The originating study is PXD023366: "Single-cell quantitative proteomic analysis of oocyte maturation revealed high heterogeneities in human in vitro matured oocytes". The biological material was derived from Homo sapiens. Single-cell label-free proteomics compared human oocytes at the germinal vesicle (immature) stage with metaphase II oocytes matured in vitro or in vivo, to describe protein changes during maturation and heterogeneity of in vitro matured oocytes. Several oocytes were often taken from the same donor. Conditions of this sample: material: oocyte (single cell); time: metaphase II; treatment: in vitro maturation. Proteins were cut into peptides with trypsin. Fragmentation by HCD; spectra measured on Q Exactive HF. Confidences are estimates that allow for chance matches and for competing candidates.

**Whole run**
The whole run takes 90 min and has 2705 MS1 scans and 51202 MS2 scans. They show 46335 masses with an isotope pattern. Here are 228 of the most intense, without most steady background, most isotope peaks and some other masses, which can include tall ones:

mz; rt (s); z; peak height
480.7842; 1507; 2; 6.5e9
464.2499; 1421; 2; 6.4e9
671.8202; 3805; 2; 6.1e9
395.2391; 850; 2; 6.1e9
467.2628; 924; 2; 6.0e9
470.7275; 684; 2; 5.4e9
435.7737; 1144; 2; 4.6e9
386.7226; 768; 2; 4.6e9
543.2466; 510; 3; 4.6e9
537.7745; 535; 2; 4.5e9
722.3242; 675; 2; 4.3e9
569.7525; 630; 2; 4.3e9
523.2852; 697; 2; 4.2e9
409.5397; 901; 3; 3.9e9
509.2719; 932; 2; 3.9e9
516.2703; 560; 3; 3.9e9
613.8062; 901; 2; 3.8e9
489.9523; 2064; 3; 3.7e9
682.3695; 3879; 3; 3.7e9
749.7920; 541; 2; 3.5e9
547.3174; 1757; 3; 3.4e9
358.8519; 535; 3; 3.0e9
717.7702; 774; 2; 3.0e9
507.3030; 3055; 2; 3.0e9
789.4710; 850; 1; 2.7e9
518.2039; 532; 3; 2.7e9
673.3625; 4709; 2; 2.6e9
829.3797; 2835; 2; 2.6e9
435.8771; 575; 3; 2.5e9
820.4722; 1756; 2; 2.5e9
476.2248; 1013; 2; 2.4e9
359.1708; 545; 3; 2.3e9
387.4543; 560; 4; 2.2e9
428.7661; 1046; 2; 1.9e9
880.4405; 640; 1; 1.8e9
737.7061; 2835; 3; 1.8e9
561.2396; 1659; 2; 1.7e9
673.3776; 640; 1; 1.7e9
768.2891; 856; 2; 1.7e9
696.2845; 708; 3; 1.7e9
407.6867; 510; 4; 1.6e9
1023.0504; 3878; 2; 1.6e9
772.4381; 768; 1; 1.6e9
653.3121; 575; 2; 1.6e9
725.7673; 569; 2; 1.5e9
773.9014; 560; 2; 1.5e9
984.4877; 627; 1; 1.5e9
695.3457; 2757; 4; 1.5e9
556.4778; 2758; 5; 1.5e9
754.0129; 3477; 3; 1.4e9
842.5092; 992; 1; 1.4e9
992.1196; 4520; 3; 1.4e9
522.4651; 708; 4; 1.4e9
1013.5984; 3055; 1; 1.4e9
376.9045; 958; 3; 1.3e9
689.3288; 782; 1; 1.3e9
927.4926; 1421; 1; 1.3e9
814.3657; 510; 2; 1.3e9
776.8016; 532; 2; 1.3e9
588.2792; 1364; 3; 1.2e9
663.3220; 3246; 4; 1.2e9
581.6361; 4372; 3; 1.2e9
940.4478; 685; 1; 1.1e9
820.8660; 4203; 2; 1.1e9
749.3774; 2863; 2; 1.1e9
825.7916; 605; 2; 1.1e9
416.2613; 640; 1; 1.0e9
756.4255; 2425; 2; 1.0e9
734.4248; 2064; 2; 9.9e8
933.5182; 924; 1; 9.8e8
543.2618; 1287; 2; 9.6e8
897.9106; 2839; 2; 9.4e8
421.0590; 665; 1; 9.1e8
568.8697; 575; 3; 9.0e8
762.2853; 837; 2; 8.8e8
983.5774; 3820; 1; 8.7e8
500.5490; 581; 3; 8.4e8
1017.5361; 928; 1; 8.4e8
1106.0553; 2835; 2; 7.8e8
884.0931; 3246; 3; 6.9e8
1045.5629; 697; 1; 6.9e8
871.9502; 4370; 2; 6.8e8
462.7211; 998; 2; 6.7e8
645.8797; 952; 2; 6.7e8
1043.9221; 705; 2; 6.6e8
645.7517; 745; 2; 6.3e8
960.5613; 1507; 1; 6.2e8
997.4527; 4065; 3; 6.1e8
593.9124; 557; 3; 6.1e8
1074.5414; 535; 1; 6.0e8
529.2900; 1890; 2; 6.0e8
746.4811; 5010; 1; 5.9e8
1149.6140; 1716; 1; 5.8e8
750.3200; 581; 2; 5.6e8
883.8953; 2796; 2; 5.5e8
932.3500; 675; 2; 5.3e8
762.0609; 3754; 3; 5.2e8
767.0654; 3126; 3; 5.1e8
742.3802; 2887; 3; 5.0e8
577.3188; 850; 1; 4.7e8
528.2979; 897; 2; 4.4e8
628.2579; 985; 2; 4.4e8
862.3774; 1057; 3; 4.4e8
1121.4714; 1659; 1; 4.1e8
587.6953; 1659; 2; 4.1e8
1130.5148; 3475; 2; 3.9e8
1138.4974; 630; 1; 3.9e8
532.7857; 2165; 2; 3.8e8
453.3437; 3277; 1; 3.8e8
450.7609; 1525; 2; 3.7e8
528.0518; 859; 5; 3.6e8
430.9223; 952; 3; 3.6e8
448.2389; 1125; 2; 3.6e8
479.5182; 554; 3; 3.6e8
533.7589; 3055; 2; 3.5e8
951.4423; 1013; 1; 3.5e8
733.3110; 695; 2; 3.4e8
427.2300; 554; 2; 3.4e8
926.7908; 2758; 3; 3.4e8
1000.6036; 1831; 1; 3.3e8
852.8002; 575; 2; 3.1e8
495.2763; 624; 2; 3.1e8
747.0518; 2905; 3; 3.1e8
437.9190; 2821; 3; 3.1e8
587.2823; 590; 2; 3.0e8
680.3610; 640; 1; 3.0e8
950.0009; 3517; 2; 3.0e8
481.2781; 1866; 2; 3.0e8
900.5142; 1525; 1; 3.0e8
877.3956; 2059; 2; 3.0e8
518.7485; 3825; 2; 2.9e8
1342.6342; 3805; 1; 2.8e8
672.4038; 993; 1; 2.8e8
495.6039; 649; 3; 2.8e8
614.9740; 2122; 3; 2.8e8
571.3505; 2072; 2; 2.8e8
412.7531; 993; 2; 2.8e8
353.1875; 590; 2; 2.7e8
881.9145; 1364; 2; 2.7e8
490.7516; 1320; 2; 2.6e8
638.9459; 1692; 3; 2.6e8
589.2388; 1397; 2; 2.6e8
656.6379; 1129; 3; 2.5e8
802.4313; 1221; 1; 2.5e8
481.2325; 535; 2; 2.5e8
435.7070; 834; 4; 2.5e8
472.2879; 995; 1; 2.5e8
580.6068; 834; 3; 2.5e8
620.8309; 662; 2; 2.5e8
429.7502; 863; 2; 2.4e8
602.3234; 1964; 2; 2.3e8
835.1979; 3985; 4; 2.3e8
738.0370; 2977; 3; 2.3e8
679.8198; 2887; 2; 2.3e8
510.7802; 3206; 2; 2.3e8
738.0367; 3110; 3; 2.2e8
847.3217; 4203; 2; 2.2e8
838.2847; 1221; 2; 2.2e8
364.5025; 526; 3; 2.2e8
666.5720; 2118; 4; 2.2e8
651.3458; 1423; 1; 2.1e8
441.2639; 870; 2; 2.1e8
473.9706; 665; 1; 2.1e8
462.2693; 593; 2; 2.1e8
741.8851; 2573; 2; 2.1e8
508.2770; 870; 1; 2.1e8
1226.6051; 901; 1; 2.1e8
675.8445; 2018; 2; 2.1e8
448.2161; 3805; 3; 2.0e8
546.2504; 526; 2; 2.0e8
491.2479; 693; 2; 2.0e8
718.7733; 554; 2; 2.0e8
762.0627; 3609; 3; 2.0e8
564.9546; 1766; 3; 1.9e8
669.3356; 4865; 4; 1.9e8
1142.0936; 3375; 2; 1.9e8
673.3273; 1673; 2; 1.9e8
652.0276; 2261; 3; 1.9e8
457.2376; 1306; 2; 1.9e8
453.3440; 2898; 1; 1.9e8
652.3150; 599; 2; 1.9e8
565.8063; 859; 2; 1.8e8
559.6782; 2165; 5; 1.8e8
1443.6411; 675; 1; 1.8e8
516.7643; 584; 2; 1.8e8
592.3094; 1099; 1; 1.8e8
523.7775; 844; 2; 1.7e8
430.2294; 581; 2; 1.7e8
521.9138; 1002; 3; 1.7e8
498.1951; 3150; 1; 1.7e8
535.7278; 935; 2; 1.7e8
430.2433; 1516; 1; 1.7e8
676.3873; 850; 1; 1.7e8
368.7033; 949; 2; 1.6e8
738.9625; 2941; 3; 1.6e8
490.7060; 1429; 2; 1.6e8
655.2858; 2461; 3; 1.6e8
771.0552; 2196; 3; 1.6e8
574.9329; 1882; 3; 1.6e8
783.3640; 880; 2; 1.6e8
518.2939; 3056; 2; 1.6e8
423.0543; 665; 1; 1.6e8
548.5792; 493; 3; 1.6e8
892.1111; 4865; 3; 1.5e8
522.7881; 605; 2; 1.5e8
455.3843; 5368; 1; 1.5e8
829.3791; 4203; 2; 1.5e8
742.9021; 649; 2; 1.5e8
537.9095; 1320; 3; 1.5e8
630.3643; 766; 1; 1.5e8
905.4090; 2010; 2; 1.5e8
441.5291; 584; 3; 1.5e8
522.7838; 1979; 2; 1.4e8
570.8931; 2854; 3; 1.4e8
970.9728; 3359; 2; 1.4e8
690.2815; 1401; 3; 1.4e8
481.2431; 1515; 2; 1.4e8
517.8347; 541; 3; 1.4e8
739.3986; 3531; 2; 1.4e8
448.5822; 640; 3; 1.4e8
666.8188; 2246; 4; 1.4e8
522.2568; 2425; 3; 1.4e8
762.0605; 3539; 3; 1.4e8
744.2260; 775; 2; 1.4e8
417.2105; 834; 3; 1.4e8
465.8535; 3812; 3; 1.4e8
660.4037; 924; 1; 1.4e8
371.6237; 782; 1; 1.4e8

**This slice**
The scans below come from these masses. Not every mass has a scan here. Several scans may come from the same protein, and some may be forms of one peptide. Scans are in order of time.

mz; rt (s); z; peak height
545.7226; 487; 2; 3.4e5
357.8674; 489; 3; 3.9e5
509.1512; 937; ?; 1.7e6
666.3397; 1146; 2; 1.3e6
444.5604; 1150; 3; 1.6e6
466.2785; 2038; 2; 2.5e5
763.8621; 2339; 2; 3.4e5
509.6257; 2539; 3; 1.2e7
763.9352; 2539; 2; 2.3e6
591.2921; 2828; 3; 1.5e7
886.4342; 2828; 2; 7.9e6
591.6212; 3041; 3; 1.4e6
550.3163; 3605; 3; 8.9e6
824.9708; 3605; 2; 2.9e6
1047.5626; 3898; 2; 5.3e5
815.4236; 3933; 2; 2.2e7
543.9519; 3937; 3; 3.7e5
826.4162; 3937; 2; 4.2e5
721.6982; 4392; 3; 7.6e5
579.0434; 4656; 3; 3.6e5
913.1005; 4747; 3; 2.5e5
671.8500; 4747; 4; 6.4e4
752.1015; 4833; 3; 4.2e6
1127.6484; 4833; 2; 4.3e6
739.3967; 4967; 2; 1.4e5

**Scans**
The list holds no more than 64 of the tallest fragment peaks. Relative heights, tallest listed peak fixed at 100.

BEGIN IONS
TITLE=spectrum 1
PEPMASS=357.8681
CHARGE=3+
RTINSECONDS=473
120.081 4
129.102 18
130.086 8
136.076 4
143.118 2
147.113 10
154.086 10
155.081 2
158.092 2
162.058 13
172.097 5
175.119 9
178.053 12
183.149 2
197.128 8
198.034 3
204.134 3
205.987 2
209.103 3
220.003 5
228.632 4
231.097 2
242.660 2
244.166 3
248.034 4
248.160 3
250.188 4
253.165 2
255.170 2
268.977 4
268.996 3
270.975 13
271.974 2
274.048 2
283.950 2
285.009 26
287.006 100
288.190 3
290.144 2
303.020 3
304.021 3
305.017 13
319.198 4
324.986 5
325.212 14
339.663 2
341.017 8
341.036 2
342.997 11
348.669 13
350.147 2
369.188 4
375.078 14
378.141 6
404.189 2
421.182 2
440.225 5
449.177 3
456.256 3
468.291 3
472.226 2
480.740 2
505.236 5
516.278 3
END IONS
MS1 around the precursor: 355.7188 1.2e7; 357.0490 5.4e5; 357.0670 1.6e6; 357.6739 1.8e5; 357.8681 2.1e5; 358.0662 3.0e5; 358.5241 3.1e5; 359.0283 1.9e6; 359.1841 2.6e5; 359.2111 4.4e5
Fragment assignments: 158.092: y1-NH3, 175.119: y1, 253.165: b2-NH3, 290.144: y2, 404.189: y3, 468.291: b4, 505.236: y4
ID: LRPTVTNDR
Assignment confidence: moderate

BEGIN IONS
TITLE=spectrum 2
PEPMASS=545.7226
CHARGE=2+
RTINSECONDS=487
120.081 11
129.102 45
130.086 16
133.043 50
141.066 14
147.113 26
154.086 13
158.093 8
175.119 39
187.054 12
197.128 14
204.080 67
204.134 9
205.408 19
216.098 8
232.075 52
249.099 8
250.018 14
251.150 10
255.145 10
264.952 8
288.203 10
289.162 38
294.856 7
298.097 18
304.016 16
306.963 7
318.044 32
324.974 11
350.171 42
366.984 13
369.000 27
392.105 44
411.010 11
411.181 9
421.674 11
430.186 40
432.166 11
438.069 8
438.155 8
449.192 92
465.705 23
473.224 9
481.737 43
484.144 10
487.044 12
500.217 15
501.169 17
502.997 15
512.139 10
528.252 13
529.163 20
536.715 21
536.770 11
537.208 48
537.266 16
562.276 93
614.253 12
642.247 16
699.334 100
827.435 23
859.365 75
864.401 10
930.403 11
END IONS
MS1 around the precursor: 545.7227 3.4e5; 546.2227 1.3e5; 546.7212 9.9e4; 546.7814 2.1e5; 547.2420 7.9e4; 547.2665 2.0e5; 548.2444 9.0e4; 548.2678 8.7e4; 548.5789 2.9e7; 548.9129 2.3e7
Fragment assignments: 133.043: a1, 158.093: y1-NH3, 175.119: y1, 204.080: a2, 232.075: b2, 251.150: int(HL), 289.162: y3, 298.097: int(C(+57.02)H), 350.171: y6(2+), 392.105: b3, 411.181: int(C(+57.02)HL), 421.674: y7-NH3(2+), 430.186: y7(2+), 432.166: y4-NH3, 449.192: y4, 465.705: y8(2+), 501.169: a4, 529.163: b4, 536.715: parent-H2O(2+), 537.208: parent-NH3(2+), 562.276: y5, 614.253: a5, 642.247: b5, 699.334: y6, 859.365: y7, 930.403: y8
ID: C(+57.02)AC(+57.02)HLC(+57.02)GGR
Assignment confidence: very strong

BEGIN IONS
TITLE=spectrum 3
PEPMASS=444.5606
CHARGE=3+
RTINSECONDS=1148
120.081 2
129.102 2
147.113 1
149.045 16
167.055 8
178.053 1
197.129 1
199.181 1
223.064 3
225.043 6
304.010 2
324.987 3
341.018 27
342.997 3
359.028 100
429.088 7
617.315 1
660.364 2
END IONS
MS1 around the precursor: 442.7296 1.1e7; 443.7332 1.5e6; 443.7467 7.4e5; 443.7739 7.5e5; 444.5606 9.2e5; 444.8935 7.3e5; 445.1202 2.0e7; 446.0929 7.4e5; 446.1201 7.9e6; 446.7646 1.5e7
Fragment assignments: 129.102: y1-H2O, 147.113: y1
ID: LKLDGLDEDGEK
Assignment confidence: weak

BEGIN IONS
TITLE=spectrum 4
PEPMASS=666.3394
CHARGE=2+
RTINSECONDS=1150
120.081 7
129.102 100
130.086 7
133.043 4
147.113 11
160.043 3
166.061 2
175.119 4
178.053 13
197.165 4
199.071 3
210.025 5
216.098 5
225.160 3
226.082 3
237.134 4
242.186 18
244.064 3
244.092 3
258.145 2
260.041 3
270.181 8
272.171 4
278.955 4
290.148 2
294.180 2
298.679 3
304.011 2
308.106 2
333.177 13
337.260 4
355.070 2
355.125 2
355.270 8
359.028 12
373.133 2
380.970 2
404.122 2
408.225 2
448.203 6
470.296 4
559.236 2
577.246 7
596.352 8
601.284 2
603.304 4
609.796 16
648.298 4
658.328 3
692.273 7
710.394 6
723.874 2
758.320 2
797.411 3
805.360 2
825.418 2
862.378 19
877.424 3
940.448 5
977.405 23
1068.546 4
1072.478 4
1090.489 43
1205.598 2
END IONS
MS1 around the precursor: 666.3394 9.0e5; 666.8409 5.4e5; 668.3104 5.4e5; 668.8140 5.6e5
Fragment assignments: 129.102: y1-H2O, 130.086: y1-NH3, 147.113: y1, 225.160: b2-NH3, 242.186: b2, 258.145: y2-H2O, 333.177: y3, 337.260: b3-H2O, 355.270: b3, 448.203: y4, 470.296: b4, 559.236: y5-H2O, 577.246: y5, 601.284: y11-NH3(2+), 609.796: y11(2+), 692.273: y6, 805.360: y7, 862.378: y8, 977.405: y9, 1072.478: y10-H2O, 1090.489: y10
ID: LKLDGLDEDGEK
Assignment confidence: very strong

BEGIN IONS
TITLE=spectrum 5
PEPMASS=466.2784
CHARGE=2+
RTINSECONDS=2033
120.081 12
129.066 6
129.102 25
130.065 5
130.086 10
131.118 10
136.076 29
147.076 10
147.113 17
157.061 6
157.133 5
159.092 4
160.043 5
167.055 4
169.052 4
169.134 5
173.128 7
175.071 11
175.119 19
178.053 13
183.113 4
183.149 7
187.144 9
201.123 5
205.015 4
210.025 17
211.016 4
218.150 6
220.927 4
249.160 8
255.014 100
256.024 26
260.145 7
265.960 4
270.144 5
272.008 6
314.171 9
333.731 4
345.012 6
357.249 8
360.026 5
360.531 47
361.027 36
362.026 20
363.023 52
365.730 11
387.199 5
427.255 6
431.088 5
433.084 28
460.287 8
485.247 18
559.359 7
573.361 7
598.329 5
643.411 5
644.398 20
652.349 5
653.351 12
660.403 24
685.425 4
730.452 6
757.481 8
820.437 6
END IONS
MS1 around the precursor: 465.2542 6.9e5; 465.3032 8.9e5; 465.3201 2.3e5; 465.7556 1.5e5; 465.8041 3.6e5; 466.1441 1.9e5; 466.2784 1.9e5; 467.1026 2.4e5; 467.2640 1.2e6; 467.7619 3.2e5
Fragment assignments: 129.102: y1-H2O, 130.086: y1-NH3, 147.076: a2, 147.113: y1, 157.061: b2-H2O, 175.071: b2, 201.123: y2-NH3, 218.150: y2, 270.144: b3-H2O, 573.361: y5, 644.398: y6, 757.481: y7
ID: SSLAELIAK
Assignment confidence: strong

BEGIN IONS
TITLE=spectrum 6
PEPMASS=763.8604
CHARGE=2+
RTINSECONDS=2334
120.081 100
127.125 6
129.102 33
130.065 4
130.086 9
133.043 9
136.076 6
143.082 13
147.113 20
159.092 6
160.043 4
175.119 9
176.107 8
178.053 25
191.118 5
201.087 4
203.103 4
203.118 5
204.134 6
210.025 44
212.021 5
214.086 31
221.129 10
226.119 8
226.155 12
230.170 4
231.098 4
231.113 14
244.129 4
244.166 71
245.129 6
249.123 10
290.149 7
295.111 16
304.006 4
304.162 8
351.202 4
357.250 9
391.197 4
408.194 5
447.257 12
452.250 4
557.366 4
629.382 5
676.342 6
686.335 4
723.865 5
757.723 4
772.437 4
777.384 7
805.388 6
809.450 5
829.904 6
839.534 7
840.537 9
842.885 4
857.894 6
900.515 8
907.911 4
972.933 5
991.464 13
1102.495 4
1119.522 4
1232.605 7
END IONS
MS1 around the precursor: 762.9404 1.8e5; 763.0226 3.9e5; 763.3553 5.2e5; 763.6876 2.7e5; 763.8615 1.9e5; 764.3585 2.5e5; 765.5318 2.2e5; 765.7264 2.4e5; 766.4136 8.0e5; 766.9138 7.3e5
Fragment assignments: 120.081: immonium F, 129.102: y1-H2O, 130.086: y1-NH3, 147.113: y1, 159.092: immonium W, 204.134: y2, 231.113: b2-CH4SO, 295.111: b2, 351.202: y3, 408.194: b3, 452.250: y4, 676.342: y6, 805.388: y7, 991.464: y8, 1102.495: y9-NH3, 1119.522: y9, 1232.605: y10
ID: FM(+15.99)LQWESHTFGK
Assignment confidence: very strong

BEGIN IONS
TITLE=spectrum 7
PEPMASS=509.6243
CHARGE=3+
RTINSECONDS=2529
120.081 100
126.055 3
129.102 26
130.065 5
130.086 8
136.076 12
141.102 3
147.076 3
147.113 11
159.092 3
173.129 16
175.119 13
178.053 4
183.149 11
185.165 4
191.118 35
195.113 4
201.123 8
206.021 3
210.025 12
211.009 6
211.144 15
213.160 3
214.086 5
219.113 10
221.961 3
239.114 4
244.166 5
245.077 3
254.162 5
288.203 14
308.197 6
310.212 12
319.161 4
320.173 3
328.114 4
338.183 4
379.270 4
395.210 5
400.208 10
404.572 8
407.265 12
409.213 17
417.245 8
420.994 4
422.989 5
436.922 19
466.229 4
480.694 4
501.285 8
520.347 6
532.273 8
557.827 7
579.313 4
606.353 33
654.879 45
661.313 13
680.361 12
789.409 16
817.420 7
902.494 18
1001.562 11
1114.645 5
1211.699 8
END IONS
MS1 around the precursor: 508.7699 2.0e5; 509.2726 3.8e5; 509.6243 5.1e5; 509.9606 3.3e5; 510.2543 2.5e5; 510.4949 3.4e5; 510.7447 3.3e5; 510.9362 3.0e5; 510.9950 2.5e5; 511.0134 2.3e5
Fragment assignments: 120.081: immonium F, 175.119: y1, 183.149: int(PL-CO), 185.165: int(LV-CO), 191.118: a2, 195.113: int(PP), 211.144: int(PL), 213.160: int(LV), 219.113: b2, 245.077: int(ED), 288.203: y2, 308.197: int(PPL), 310.212: int(PLV), 395.210: y6(2+), 404.572: y10(3+), 407.265: int(PPLV), 417.245: y3, 436.922: y11(3+), 501.285: y8(2+), 520.347: int(PPLVI), 532.273: y4, 557.827: y9(2+), 606.353: y10(2+), 654.879: y11(2+), 661.313: y5, 789.409: y6, 902.494: y7, 1001.562: y8, 1114.645: y9, 1211.699: y10
ID: FAPPLVIKEDELR
Assignment confidence: very strong

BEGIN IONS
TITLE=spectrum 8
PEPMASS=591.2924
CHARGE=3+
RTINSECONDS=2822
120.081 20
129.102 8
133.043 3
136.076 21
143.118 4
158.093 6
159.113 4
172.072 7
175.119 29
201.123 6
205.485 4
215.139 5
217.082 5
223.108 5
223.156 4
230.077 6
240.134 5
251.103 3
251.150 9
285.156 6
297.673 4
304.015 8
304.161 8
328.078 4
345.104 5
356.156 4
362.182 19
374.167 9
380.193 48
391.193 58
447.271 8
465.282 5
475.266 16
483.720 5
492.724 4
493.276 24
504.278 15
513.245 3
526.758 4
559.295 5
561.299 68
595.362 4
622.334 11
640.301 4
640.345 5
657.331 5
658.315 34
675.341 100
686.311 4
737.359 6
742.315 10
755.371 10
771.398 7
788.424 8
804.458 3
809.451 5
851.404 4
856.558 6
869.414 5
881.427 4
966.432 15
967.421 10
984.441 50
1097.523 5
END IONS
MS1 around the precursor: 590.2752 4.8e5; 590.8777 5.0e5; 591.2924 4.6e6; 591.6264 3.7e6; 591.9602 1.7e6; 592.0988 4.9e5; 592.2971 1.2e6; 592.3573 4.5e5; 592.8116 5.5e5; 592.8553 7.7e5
Fragment assignments: 120.081: immonium F, 158.093: y1-NH3, 172.072: int(NG), 175.119: y1, 201.123: int(IS), 215.139: a2, 217.082: int(SE), 223.156: int(LH-CO), 230.077: int(DN), 251.150: int(LH), 285.156: int(LNG), 304.161: y2, 345.104: int(DND), 362.182: b3-H2O, 374.167: y3-NH3, 380.193: b3, 391.193: y3, 465.282: a4, 475.266: b4-H2O, 483.720: b8-H2O(2+), 492.724: b8(2+), 493.276: b4, 504.278: y4, 513.245: int(HIFD), 561.299: y5, 622.334: b5-H2O, 640.301: y11(2+), 640.345: b5, 657.331: y6-H2O, 658.315: y6-NH3, 675.341: y6, 737.359: b6-H2O, 755.371: b6, 771.398: y7-NH3, 788.424: y7, 851.404: b7-H2O, 869.414: b7, 966.432: b8-H2O, 967.421: b8-NH3, 984.441: b8, 1097.523: b9
ID: ELHIFDNDLNGISER
Assignment confidence: very strong

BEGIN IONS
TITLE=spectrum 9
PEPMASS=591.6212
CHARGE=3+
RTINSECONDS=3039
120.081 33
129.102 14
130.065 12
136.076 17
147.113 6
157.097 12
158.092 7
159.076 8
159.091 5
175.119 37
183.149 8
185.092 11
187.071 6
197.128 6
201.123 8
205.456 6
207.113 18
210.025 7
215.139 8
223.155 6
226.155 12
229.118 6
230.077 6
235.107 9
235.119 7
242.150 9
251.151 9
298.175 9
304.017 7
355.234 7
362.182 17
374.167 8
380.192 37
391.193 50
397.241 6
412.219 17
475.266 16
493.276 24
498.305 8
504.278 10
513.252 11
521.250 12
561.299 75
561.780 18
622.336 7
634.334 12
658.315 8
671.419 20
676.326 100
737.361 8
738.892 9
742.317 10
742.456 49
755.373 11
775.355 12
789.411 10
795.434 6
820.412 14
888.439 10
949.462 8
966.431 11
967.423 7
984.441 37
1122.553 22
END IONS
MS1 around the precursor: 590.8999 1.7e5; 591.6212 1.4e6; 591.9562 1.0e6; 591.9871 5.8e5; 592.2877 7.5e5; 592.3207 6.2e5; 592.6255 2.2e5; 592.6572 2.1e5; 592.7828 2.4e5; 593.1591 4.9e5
Compared with scan 8, the neutral mass is about 0.99 Da heavier. Shared peaks include scan 8's b3, b4, b6, b8, y1, y3, y4 and y5. Shifted by that mass: scan 8's y6 to 676.326, y7 to 789.411.
Fragment assignments: 120.081: immonium F, 158.092: y1-NH3, 175.119: y1, 201.123: int(IS), 215.139: a2, 223.155: int(LH-CO), 229.118: int(DL), 230.077: int(DN), 251.151: int(LH), 362.182: b3-H2O, 374.167: y3-NH3, 380.192: b3, 391.193: y3, 475.266: b4-H2O, 493.276: b4, 504.278: y4, 561.299: y5, 622.336: b5-H2O, 658.315: y6-H2O, 676.326: y6, 737.361: b6-H2O, 755.373: b6, 789.411: y7, 966.431: b8-H2O, 967.423: b8-NH3, 984.441: b8
ID: ELHIFDNDLN(+0.98)GISER
Assignment confidence: very strong

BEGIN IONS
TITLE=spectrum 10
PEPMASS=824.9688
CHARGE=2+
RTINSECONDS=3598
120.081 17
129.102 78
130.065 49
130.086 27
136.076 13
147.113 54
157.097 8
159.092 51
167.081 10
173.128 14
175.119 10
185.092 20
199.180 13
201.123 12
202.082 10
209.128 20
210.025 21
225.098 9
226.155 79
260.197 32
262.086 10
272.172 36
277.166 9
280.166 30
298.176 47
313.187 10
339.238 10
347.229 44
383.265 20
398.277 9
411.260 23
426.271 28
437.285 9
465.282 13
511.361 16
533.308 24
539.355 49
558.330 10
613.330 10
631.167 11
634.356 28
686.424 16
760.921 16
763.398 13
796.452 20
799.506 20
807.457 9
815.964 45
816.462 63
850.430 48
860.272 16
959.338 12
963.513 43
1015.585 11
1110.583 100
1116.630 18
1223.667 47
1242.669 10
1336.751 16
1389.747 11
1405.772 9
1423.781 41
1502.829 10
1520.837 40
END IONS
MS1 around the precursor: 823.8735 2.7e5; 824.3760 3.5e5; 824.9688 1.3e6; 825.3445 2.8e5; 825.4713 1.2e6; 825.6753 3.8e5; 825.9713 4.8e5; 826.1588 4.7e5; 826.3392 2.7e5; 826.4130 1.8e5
Fragment assignments: 120.081: immonium F, 129.102: y1-H2O, 130.086: y1-NH3, 147.113: y1, 157.097: int(PS-CO), 159.092: immonium W, 167.081: int(PS-H2O), 173.128: int(SL-CO), 185.092: int(PS), 201.123: int(SL), 209.128: b2-NH3, 226.155: b2, 260.197: y2, 280.166: int(PSL-H2O), 298.176: int(PSL), 313.187: b3, 347.229: y3, 398.277: a4, 411.260: int(PSLI), 426.271: b4, 511.361: a5, 533.308: y4, 539.355: b5, 558.330: int(PSLIF), 634.356: y5, 686.424: b6, 760.921: y13(2+), 763.398: y6, 799.506: b7, 815.964: parent-H2O(2+), 816.462: parent-NH3(2+), 850.430: y7, 963.513: y8, 1015.585: b9, 1110.583: y9, 1116.630: b10, 1223.667: y10, 1336.751: y11, 1389.747: b12, 1405.772: y12-H2O, 1423.781: y12, 1502.829: b13, 1520.837: y13
ID: KPSLIFLSETWSLK
Assignment confidence: very strong

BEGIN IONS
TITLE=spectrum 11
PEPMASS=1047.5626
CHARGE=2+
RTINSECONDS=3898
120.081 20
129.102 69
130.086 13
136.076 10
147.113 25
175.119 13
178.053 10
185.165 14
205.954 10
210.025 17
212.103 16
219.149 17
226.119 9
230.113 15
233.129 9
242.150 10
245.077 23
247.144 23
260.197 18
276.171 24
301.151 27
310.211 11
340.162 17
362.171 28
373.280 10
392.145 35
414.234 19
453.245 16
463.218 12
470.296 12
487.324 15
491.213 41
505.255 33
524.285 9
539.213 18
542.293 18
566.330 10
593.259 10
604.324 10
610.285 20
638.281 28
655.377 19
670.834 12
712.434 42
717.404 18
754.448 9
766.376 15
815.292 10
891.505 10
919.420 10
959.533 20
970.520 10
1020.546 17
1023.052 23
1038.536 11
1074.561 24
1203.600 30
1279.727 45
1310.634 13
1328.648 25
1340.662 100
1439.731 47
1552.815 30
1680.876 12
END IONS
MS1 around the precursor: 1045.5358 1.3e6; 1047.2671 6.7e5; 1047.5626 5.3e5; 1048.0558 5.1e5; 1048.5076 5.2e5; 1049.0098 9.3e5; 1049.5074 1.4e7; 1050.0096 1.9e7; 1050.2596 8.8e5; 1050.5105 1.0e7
Fragment assignments: 175.119: y1, 212.103: b3-H2O, 230.113: b3, 301.151: b4, 414.234: b5, 505.255: y4, 524.285: b6-H2O, 542.293: b6, 604.324: y5, 655.377: b7, 670.834: y11(2+), 717.404: y6, 754.448: b8, 891.505: b9, 959.533: y8, 1020.546: b10, 1074.561: y9, 1203.600: y10, 1340.662: y11, 1439.731: y12, 1552.815: y13, 1680.876: y14
ID: ASAALQLVHEDEILVGLC(+57.02)R
Assignment confidence: strong

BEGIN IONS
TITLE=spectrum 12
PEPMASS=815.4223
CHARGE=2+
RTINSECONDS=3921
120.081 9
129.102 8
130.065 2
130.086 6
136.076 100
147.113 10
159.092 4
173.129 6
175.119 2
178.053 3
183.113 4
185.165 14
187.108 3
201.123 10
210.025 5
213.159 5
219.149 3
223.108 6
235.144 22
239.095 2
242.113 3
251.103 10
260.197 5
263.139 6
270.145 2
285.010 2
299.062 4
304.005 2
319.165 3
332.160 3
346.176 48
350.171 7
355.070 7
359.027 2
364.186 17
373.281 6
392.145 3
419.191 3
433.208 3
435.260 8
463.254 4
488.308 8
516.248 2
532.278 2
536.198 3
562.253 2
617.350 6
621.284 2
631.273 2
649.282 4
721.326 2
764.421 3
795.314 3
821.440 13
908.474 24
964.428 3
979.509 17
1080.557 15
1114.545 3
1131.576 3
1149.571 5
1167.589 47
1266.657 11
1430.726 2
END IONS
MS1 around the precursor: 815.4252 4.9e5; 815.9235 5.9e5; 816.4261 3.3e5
Fragment assignments: 120.081: immonium F, 129.102: y1-H2O, 130.086: y1-NH3, 136.076: immonium Y, 147.113: y1, 173.129: a2, 183.113: b2-H2O, 187.108: int(VS), 201.123: b2, 223.108: int(SY-CO), 235.144: int(YV-CO), 251.103: int(SY), 260.197: y2, 263.139: int(YV), 332.160: int(SYV-H2O), 346.176: b3-H2O, 350.171: int(SYV), 364.186: b3, 373.281: y3, 392.145: int(FED), 435.260: a4, 463.254: b4, 488.308: y4, 532.278: b5-H2O, 617.350: y5, 764.421: y6, 821.440: y7, 908.474: y8, 979.509: y9, 1080.557: y10, 1149.571: y11-H2O, 1167.589: y11, 1266.657: y12
ID: LSYVSTASGFEDLLK
Assignment confidence: very strong

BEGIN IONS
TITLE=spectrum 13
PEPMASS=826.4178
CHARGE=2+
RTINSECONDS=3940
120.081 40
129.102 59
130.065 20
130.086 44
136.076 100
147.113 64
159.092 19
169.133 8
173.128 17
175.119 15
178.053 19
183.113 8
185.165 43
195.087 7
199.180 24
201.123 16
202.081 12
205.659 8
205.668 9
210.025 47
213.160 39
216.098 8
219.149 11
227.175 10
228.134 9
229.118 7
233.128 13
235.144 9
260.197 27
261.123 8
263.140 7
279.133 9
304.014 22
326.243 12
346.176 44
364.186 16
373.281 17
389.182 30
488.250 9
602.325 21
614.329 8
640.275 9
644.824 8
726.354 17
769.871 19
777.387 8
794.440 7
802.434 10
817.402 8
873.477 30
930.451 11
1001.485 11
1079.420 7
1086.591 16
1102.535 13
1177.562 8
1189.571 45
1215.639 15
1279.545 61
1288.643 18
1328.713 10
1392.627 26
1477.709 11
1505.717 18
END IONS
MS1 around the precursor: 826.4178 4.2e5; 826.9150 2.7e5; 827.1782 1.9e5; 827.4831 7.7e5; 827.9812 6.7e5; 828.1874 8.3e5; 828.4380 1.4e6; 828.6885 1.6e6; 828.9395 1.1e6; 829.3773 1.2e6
Relative to scan 12, this peptide measures about 21.99 Da heavier. Recurring here: that scan's b2, b3, y1, y2 and y3. Shifted by that mass: scan 12's y8 to 930.451, y9 to 1001.485, y10 to 1102.535, y11 to 1189.571, y12 to 1288.643.
Fragment assignments: 120.081: immonium F, 129.102: y1-H2O, 130.086: y1-NH3, 136.076: immonium Y, 147.113: y1, 173.128: a2, 183.113: b2-H2O, 199.180: int(LL-CO), 201.123: b2, 216.098: int(ASG), 227.175: int(LL), 229.118: int(DL), 235.144: int(YV-CO), 260.197: y2, 263.140: int(YV), 346.176: b3-H2O, 364.186: b3, 373.281: y3, 644.824: y12(2+), 726.354: y13(2+), 769.871: y14(2+), 817.402: parent-H2O(2+), 930.451: y8, 1001.485: y9, 1102.535: y10, 1189.571: y11, 1279.545: b12, 1288.643: y12, 1392.627: b13, 1477.709: a14, 1505.717: b14
ID: LSYVSTASGFEDLLK, carrying a sodium ion in place of a proton (+21.982 Da) at an undetermined site
Assignment confidence: strong

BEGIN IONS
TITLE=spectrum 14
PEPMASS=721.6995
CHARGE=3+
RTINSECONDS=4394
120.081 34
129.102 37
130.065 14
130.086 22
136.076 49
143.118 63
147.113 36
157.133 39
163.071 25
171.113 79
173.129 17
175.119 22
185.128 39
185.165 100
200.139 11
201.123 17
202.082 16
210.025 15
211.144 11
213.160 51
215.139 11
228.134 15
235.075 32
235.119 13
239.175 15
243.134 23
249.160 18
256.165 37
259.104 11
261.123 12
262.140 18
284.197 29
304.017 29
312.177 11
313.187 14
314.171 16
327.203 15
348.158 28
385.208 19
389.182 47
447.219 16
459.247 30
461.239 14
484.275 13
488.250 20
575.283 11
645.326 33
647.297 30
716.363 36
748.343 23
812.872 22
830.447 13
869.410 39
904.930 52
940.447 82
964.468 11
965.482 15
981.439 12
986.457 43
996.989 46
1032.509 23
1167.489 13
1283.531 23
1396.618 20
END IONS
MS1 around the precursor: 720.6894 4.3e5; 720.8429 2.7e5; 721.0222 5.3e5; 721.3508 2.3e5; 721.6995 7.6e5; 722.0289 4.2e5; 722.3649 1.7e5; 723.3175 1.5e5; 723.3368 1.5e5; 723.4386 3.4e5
Fragment assignments: 129.102: y1-H2O, 130.086: y1-NH3, 143.118: a2, 147.113: y1, 171.113: b2, 256.165: int(AIA), 262.140: y2, 284.197: b3, 314.171: int(ALE), 327.203: int(AIAA), 385.208: int(AALE), 447.219: y4, 647.297: y6, 748.343: y13(2+), 812.872: y14(2+), 869.410: y15(2+), 904.930: y16(2+), 940.447: y17(2+), 996.989: y18(2+), 1032.509: y19(2+), 1283.531: y11, 1396.618: y12
ID: VAIAALEVLEEENLAENADK plus a sodium ion in place of a proton (+21.982 Da), site not determined
Assignment confidence: strong

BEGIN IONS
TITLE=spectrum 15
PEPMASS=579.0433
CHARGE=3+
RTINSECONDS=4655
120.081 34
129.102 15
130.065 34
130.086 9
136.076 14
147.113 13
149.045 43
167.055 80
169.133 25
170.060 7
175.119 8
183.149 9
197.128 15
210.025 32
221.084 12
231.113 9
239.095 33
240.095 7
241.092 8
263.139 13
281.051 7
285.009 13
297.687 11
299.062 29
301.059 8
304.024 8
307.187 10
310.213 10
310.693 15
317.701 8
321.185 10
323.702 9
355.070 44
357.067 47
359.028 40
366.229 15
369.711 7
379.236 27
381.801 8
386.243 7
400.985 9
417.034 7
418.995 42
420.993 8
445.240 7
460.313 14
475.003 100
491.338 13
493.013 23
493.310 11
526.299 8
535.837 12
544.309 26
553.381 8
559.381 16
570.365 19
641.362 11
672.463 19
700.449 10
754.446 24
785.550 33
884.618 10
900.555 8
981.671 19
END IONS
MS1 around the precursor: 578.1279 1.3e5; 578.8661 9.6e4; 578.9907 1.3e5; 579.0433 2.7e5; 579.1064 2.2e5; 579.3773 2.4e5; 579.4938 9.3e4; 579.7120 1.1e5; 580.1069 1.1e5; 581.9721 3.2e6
Fragment assignments: 129.102: y1-H2O, 130.086: y1-NH3, 147.113: y1, 321.185: b6(2+), 445.240: b4, 460.313: y4, 491.338: y9(2+), 526.299: b5-H2O, 544.309: b5, 559.381: y5, 641.362: b6, 672.463: y6, 754.446: b7, 785.550: y7, 884.618: y8, 981.671: y9
ID: STQKVPIPVLLVSLLK
Assignment confidence: very strong

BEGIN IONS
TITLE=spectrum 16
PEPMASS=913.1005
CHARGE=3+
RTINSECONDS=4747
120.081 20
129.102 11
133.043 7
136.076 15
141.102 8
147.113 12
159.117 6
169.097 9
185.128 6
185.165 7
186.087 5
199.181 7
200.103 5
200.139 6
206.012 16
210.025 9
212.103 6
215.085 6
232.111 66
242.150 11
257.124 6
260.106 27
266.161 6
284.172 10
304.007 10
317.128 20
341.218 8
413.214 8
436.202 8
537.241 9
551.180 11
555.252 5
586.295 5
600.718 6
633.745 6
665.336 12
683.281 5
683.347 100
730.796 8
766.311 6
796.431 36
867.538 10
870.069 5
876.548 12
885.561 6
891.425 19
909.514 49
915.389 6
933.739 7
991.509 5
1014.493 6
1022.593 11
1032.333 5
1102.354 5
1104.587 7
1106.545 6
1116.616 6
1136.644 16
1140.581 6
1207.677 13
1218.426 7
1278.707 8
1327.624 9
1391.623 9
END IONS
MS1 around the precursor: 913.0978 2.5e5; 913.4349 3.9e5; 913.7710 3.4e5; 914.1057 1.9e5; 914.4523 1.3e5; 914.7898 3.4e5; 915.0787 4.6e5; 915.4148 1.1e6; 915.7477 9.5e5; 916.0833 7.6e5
Fragment assignments: 120.081: immonium F, 129.102: y1-H2O, 133.043: a1, 147.113: y1, 186.087: int(AN), 200.103: int(QA), 232.111: a2, 242.150: int(LQ), 257.124: int(AAN), 260.106: b2, 266.161: y2-H2O, 284.172: y2, 317.128: b3, 341.218: int(VLQ), 537.241: int(PSNTH), 586.295: y5, 665.336: y6-H2O, 683.347: y6, 796.431: y7, 909.514: y8, 1022.593: y9, 1032.333: b9, 1136.644: y10, 1207.677: y11, 1218.426: b11, 1278.707: y12
ID: C(+57.02)VGFTEADVSVLQAANILLPSNTHK and an iron(III) ion in place of three protons (+52.911 Da), position not fixed by the fragments
Assignment confidence: strong

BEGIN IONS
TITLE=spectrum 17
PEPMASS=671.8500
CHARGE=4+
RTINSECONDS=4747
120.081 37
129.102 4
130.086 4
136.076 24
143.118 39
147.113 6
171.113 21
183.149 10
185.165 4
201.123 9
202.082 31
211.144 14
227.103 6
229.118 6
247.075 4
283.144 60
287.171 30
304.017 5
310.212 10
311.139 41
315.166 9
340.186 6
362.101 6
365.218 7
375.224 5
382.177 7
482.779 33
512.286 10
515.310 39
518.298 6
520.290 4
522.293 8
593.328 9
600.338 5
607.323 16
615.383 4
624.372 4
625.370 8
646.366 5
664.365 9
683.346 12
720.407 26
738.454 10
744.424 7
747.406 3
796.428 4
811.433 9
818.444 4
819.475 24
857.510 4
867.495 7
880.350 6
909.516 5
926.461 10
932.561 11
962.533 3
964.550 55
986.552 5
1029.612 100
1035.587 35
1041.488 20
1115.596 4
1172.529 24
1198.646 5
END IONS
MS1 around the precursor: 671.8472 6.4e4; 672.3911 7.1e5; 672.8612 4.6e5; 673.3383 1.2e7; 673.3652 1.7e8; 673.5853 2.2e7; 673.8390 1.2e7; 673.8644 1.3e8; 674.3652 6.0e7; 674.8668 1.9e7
Relative to scan 16, this peptide measures about 52.91 Da lighter. The peaks in common include that scan's y1, y6, y7 and y8.
Fragment assignments: 120.081: immonium F, 129.102: y1-H2O, 130.086: y1-NH3, 147.113: y1, 664.365: y19(3+), 683.346: y6, 796.428: y7, 880.350: b8, 909.516: y8
ID: C(+57.02)VGFTEADVSVLQAANILLPSNTHK
Assignment confidence: strong

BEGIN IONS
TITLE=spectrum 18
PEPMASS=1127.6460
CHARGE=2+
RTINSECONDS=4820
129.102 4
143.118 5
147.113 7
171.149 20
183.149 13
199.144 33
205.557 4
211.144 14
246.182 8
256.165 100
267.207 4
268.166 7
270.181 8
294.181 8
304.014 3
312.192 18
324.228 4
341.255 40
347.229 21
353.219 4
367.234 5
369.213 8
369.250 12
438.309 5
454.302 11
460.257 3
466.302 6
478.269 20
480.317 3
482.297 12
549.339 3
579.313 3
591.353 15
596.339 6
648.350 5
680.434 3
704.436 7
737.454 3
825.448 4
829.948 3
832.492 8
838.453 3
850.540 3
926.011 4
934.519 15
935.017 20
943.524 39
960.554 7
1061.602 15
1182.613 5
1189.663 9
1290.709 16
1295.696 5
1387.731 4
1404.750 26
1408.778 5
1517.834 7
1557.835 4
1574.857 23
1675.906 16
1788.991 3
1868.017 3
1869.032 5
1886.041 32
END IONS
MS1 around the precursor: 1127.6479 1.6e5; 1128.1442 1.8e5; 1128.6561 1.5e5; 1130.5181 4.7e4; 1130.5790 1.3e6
Fragment assignments: 129.102: y1-H2O, 147.113: y1, 171.149: a2, 183.149: int(LP-CO), 199.144: b2, 211.144: int(LP), 246.182: y2, 256.165: b3, 268.166: int(GLP), 270.181: int(VGL), 294.181: int(PLT-H2O), 312.192: int(PLT), 324.228: int(LPL), 341.255: a4, 347.229: y3, 367.234: int(VGLP), 369.213: int(PLTG), 369.250: b4, 438.309: a5, 460.257: y4-H2O, 466.302: b5, 478.269: y4, 482.297: int(PLTGL), 591.353: y5, 596.339: int(PLTGLN), 680.434: b7, 704.436: y6, 737.454: b8, 829.948: y15-NH3(2+), 832.492: y7, 838.453: y15(2+), 850.540: b9, 934.519: y17-H2O(2+), 935.017: y17-NH3(2+), 943.524: y17(2+), 960.554: y8, 1061.602: y9, 1189.663: y10, 1290.709: y11, 1387.731: y12-NH3, 1404.750: y12, 1517.834: y13, 1557.835: y14-NH3, 1574.857: y14, 1675.906: y15, 1788.991: y16, 1868.017: y17-H2O, 1869.032: y17-H2O 13C, 1886.041: y17
ID: VVGLPLTGLNTQTQQLLMTVK
Assignment confidence: very strong

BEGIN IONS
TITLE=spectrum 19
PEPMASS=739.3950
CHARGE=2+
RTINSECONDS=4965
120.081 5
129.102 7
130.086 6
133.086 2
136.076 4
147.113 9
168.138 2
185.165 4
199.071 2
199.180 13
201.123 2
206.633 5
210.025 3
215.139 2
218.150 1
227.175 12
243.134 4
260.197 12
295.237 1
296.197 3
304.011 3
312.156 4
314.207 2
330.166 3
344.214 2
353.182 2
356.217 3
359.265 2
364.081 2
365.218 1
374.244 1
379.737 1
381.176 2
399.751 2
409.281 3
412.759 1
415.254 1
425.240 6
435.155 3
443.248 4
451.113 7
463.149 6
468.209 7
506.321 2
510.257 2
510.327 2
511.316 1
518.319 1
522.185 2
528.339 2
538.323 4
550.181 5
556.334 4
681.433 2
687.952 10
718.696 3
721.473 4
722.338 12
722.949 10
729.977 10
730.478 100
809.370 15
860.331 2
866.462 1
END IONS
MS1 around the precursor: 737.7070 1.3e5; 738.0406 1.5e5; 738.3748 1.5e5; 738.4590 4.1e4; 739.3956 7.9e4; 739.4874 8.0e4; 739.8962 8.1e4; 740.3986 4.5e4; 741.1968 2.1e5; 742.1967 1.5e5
Fragment assignments: 129.102: y1-H2O, 130.086: y1-NH3, 147.113: y1, 199.180: a2, 227.175: b2, 260.197: y2, 296.197: int(SLI-H2O), 312.156: int(LES-H2O), 314.207: int(SLI), 330.166: int(LES), 356.217: b3, 359.265: y3, 364.081: int(PDC(+47.98)), 415.254: a4, 425.240: b4-H2O, 443.248: b4, 451.113: int(SPDC(+47.98)), 463.149: int(PDC(+47.98)V), 510.257: y4, 528.339: a5, 538.323: b5-H2O, 556.334: b5, 722.338: y6, 809.370: y7
ID: LLESLISPDC(+47.98)VLK
Assignment confidence: strong

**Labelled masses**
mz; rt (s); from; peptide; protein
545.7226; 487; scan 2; C(+57.02)AC(+57.02)HLC(+57.02)GGR; UHRF1
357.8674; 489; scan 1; LRPTVTNDR (uncertain); -
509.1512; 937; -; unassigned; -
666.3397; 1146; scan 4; LKLDGLDEDGEK; LRPAP1
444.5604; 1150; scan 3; LKLDGLDEDGEK (uncertain); LRPAP1, if the peptide is right
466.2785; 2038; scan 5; SSLAELIAK; NLRP11
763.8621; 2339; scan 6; FM(+15.99)LQWESHTFGK; NLRP11
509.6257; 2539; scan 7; FAPPLVIKEDELR; OAT
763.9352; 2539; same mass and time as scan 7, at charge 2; FAPPLVIKEDELR; OAT
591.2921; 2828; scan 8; ELHIFDNDLNGISER; NLRP11
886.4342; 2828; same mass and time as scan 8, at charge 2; ELHIFDNDLNGISER; NLRP11
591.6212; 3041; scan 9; ELHIFDNDLN(+0.98)GISER; NLRP11
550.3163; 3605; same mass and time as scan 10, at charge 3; KPSLIFLSETWSLK; NLRP11
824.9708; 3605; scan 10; KPSLIFLSETWSLK; NLRP11
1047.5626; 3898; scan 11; ASAALQLVHEDEILVGLC(+57.02)R; NLRP11
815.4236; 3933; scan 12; LSYVSTASGFEDLLK; NLRP11
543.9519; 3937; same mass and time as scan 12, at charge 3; LSYVSTASGFEDLLK; NLRP11
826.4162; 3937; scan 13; LSYVSTASGFEDLLK with a sodium ion in place of a proton (+21.982 Da) (unlocalised); NLRP11
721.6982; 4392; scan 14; VAIAALEVLEEENLAENADK plus a sodium ion in place of a proton (+21.982 Da), site not determined; OAT
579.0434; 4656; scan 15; STQKVPIPVLLVSLLK; NLRP11
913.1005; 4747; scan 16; C(+57.02)VGFTEADVSVLQAANILLPSNTHK with an iron(III) ion in place of three protons (+52.911 Da) (unlocalised); NLRP11
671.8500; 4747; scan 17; C(+57.02)VGFTEADVSVLQAANILLPSNTHK; NLRP11
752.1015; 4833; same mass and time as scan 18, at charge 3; VVGLPLTGLNTQTQQLLMTVK; NLRP11
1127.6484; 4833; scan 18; VVGLPLTGLNTQTQQLLMTVK; NLRP11
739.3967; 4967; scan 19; LLESLISPDC(+47.98)VLK; NLRP11

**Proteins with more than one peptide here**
- Scans 5, 6, 8, 9, 10, 11, 12, 13, 15, 16, 17, 18 and 19: 10 peptides of NACHT, LRR and PYD domains-containing protein 11 (NLRP11, P59045). These scans cover residues 104-115, 197-205, 249-264, 319-337, 419-443, 637-651, 669-683, 937-970 and 973-986 of its 1033 residues.
- Scans 7 and 14: 2 peptides of Ornithine aminotransferase, mitochondrial (OAT, P04181). These scans cover residues 332-351 and 414-426 of its 439 residues.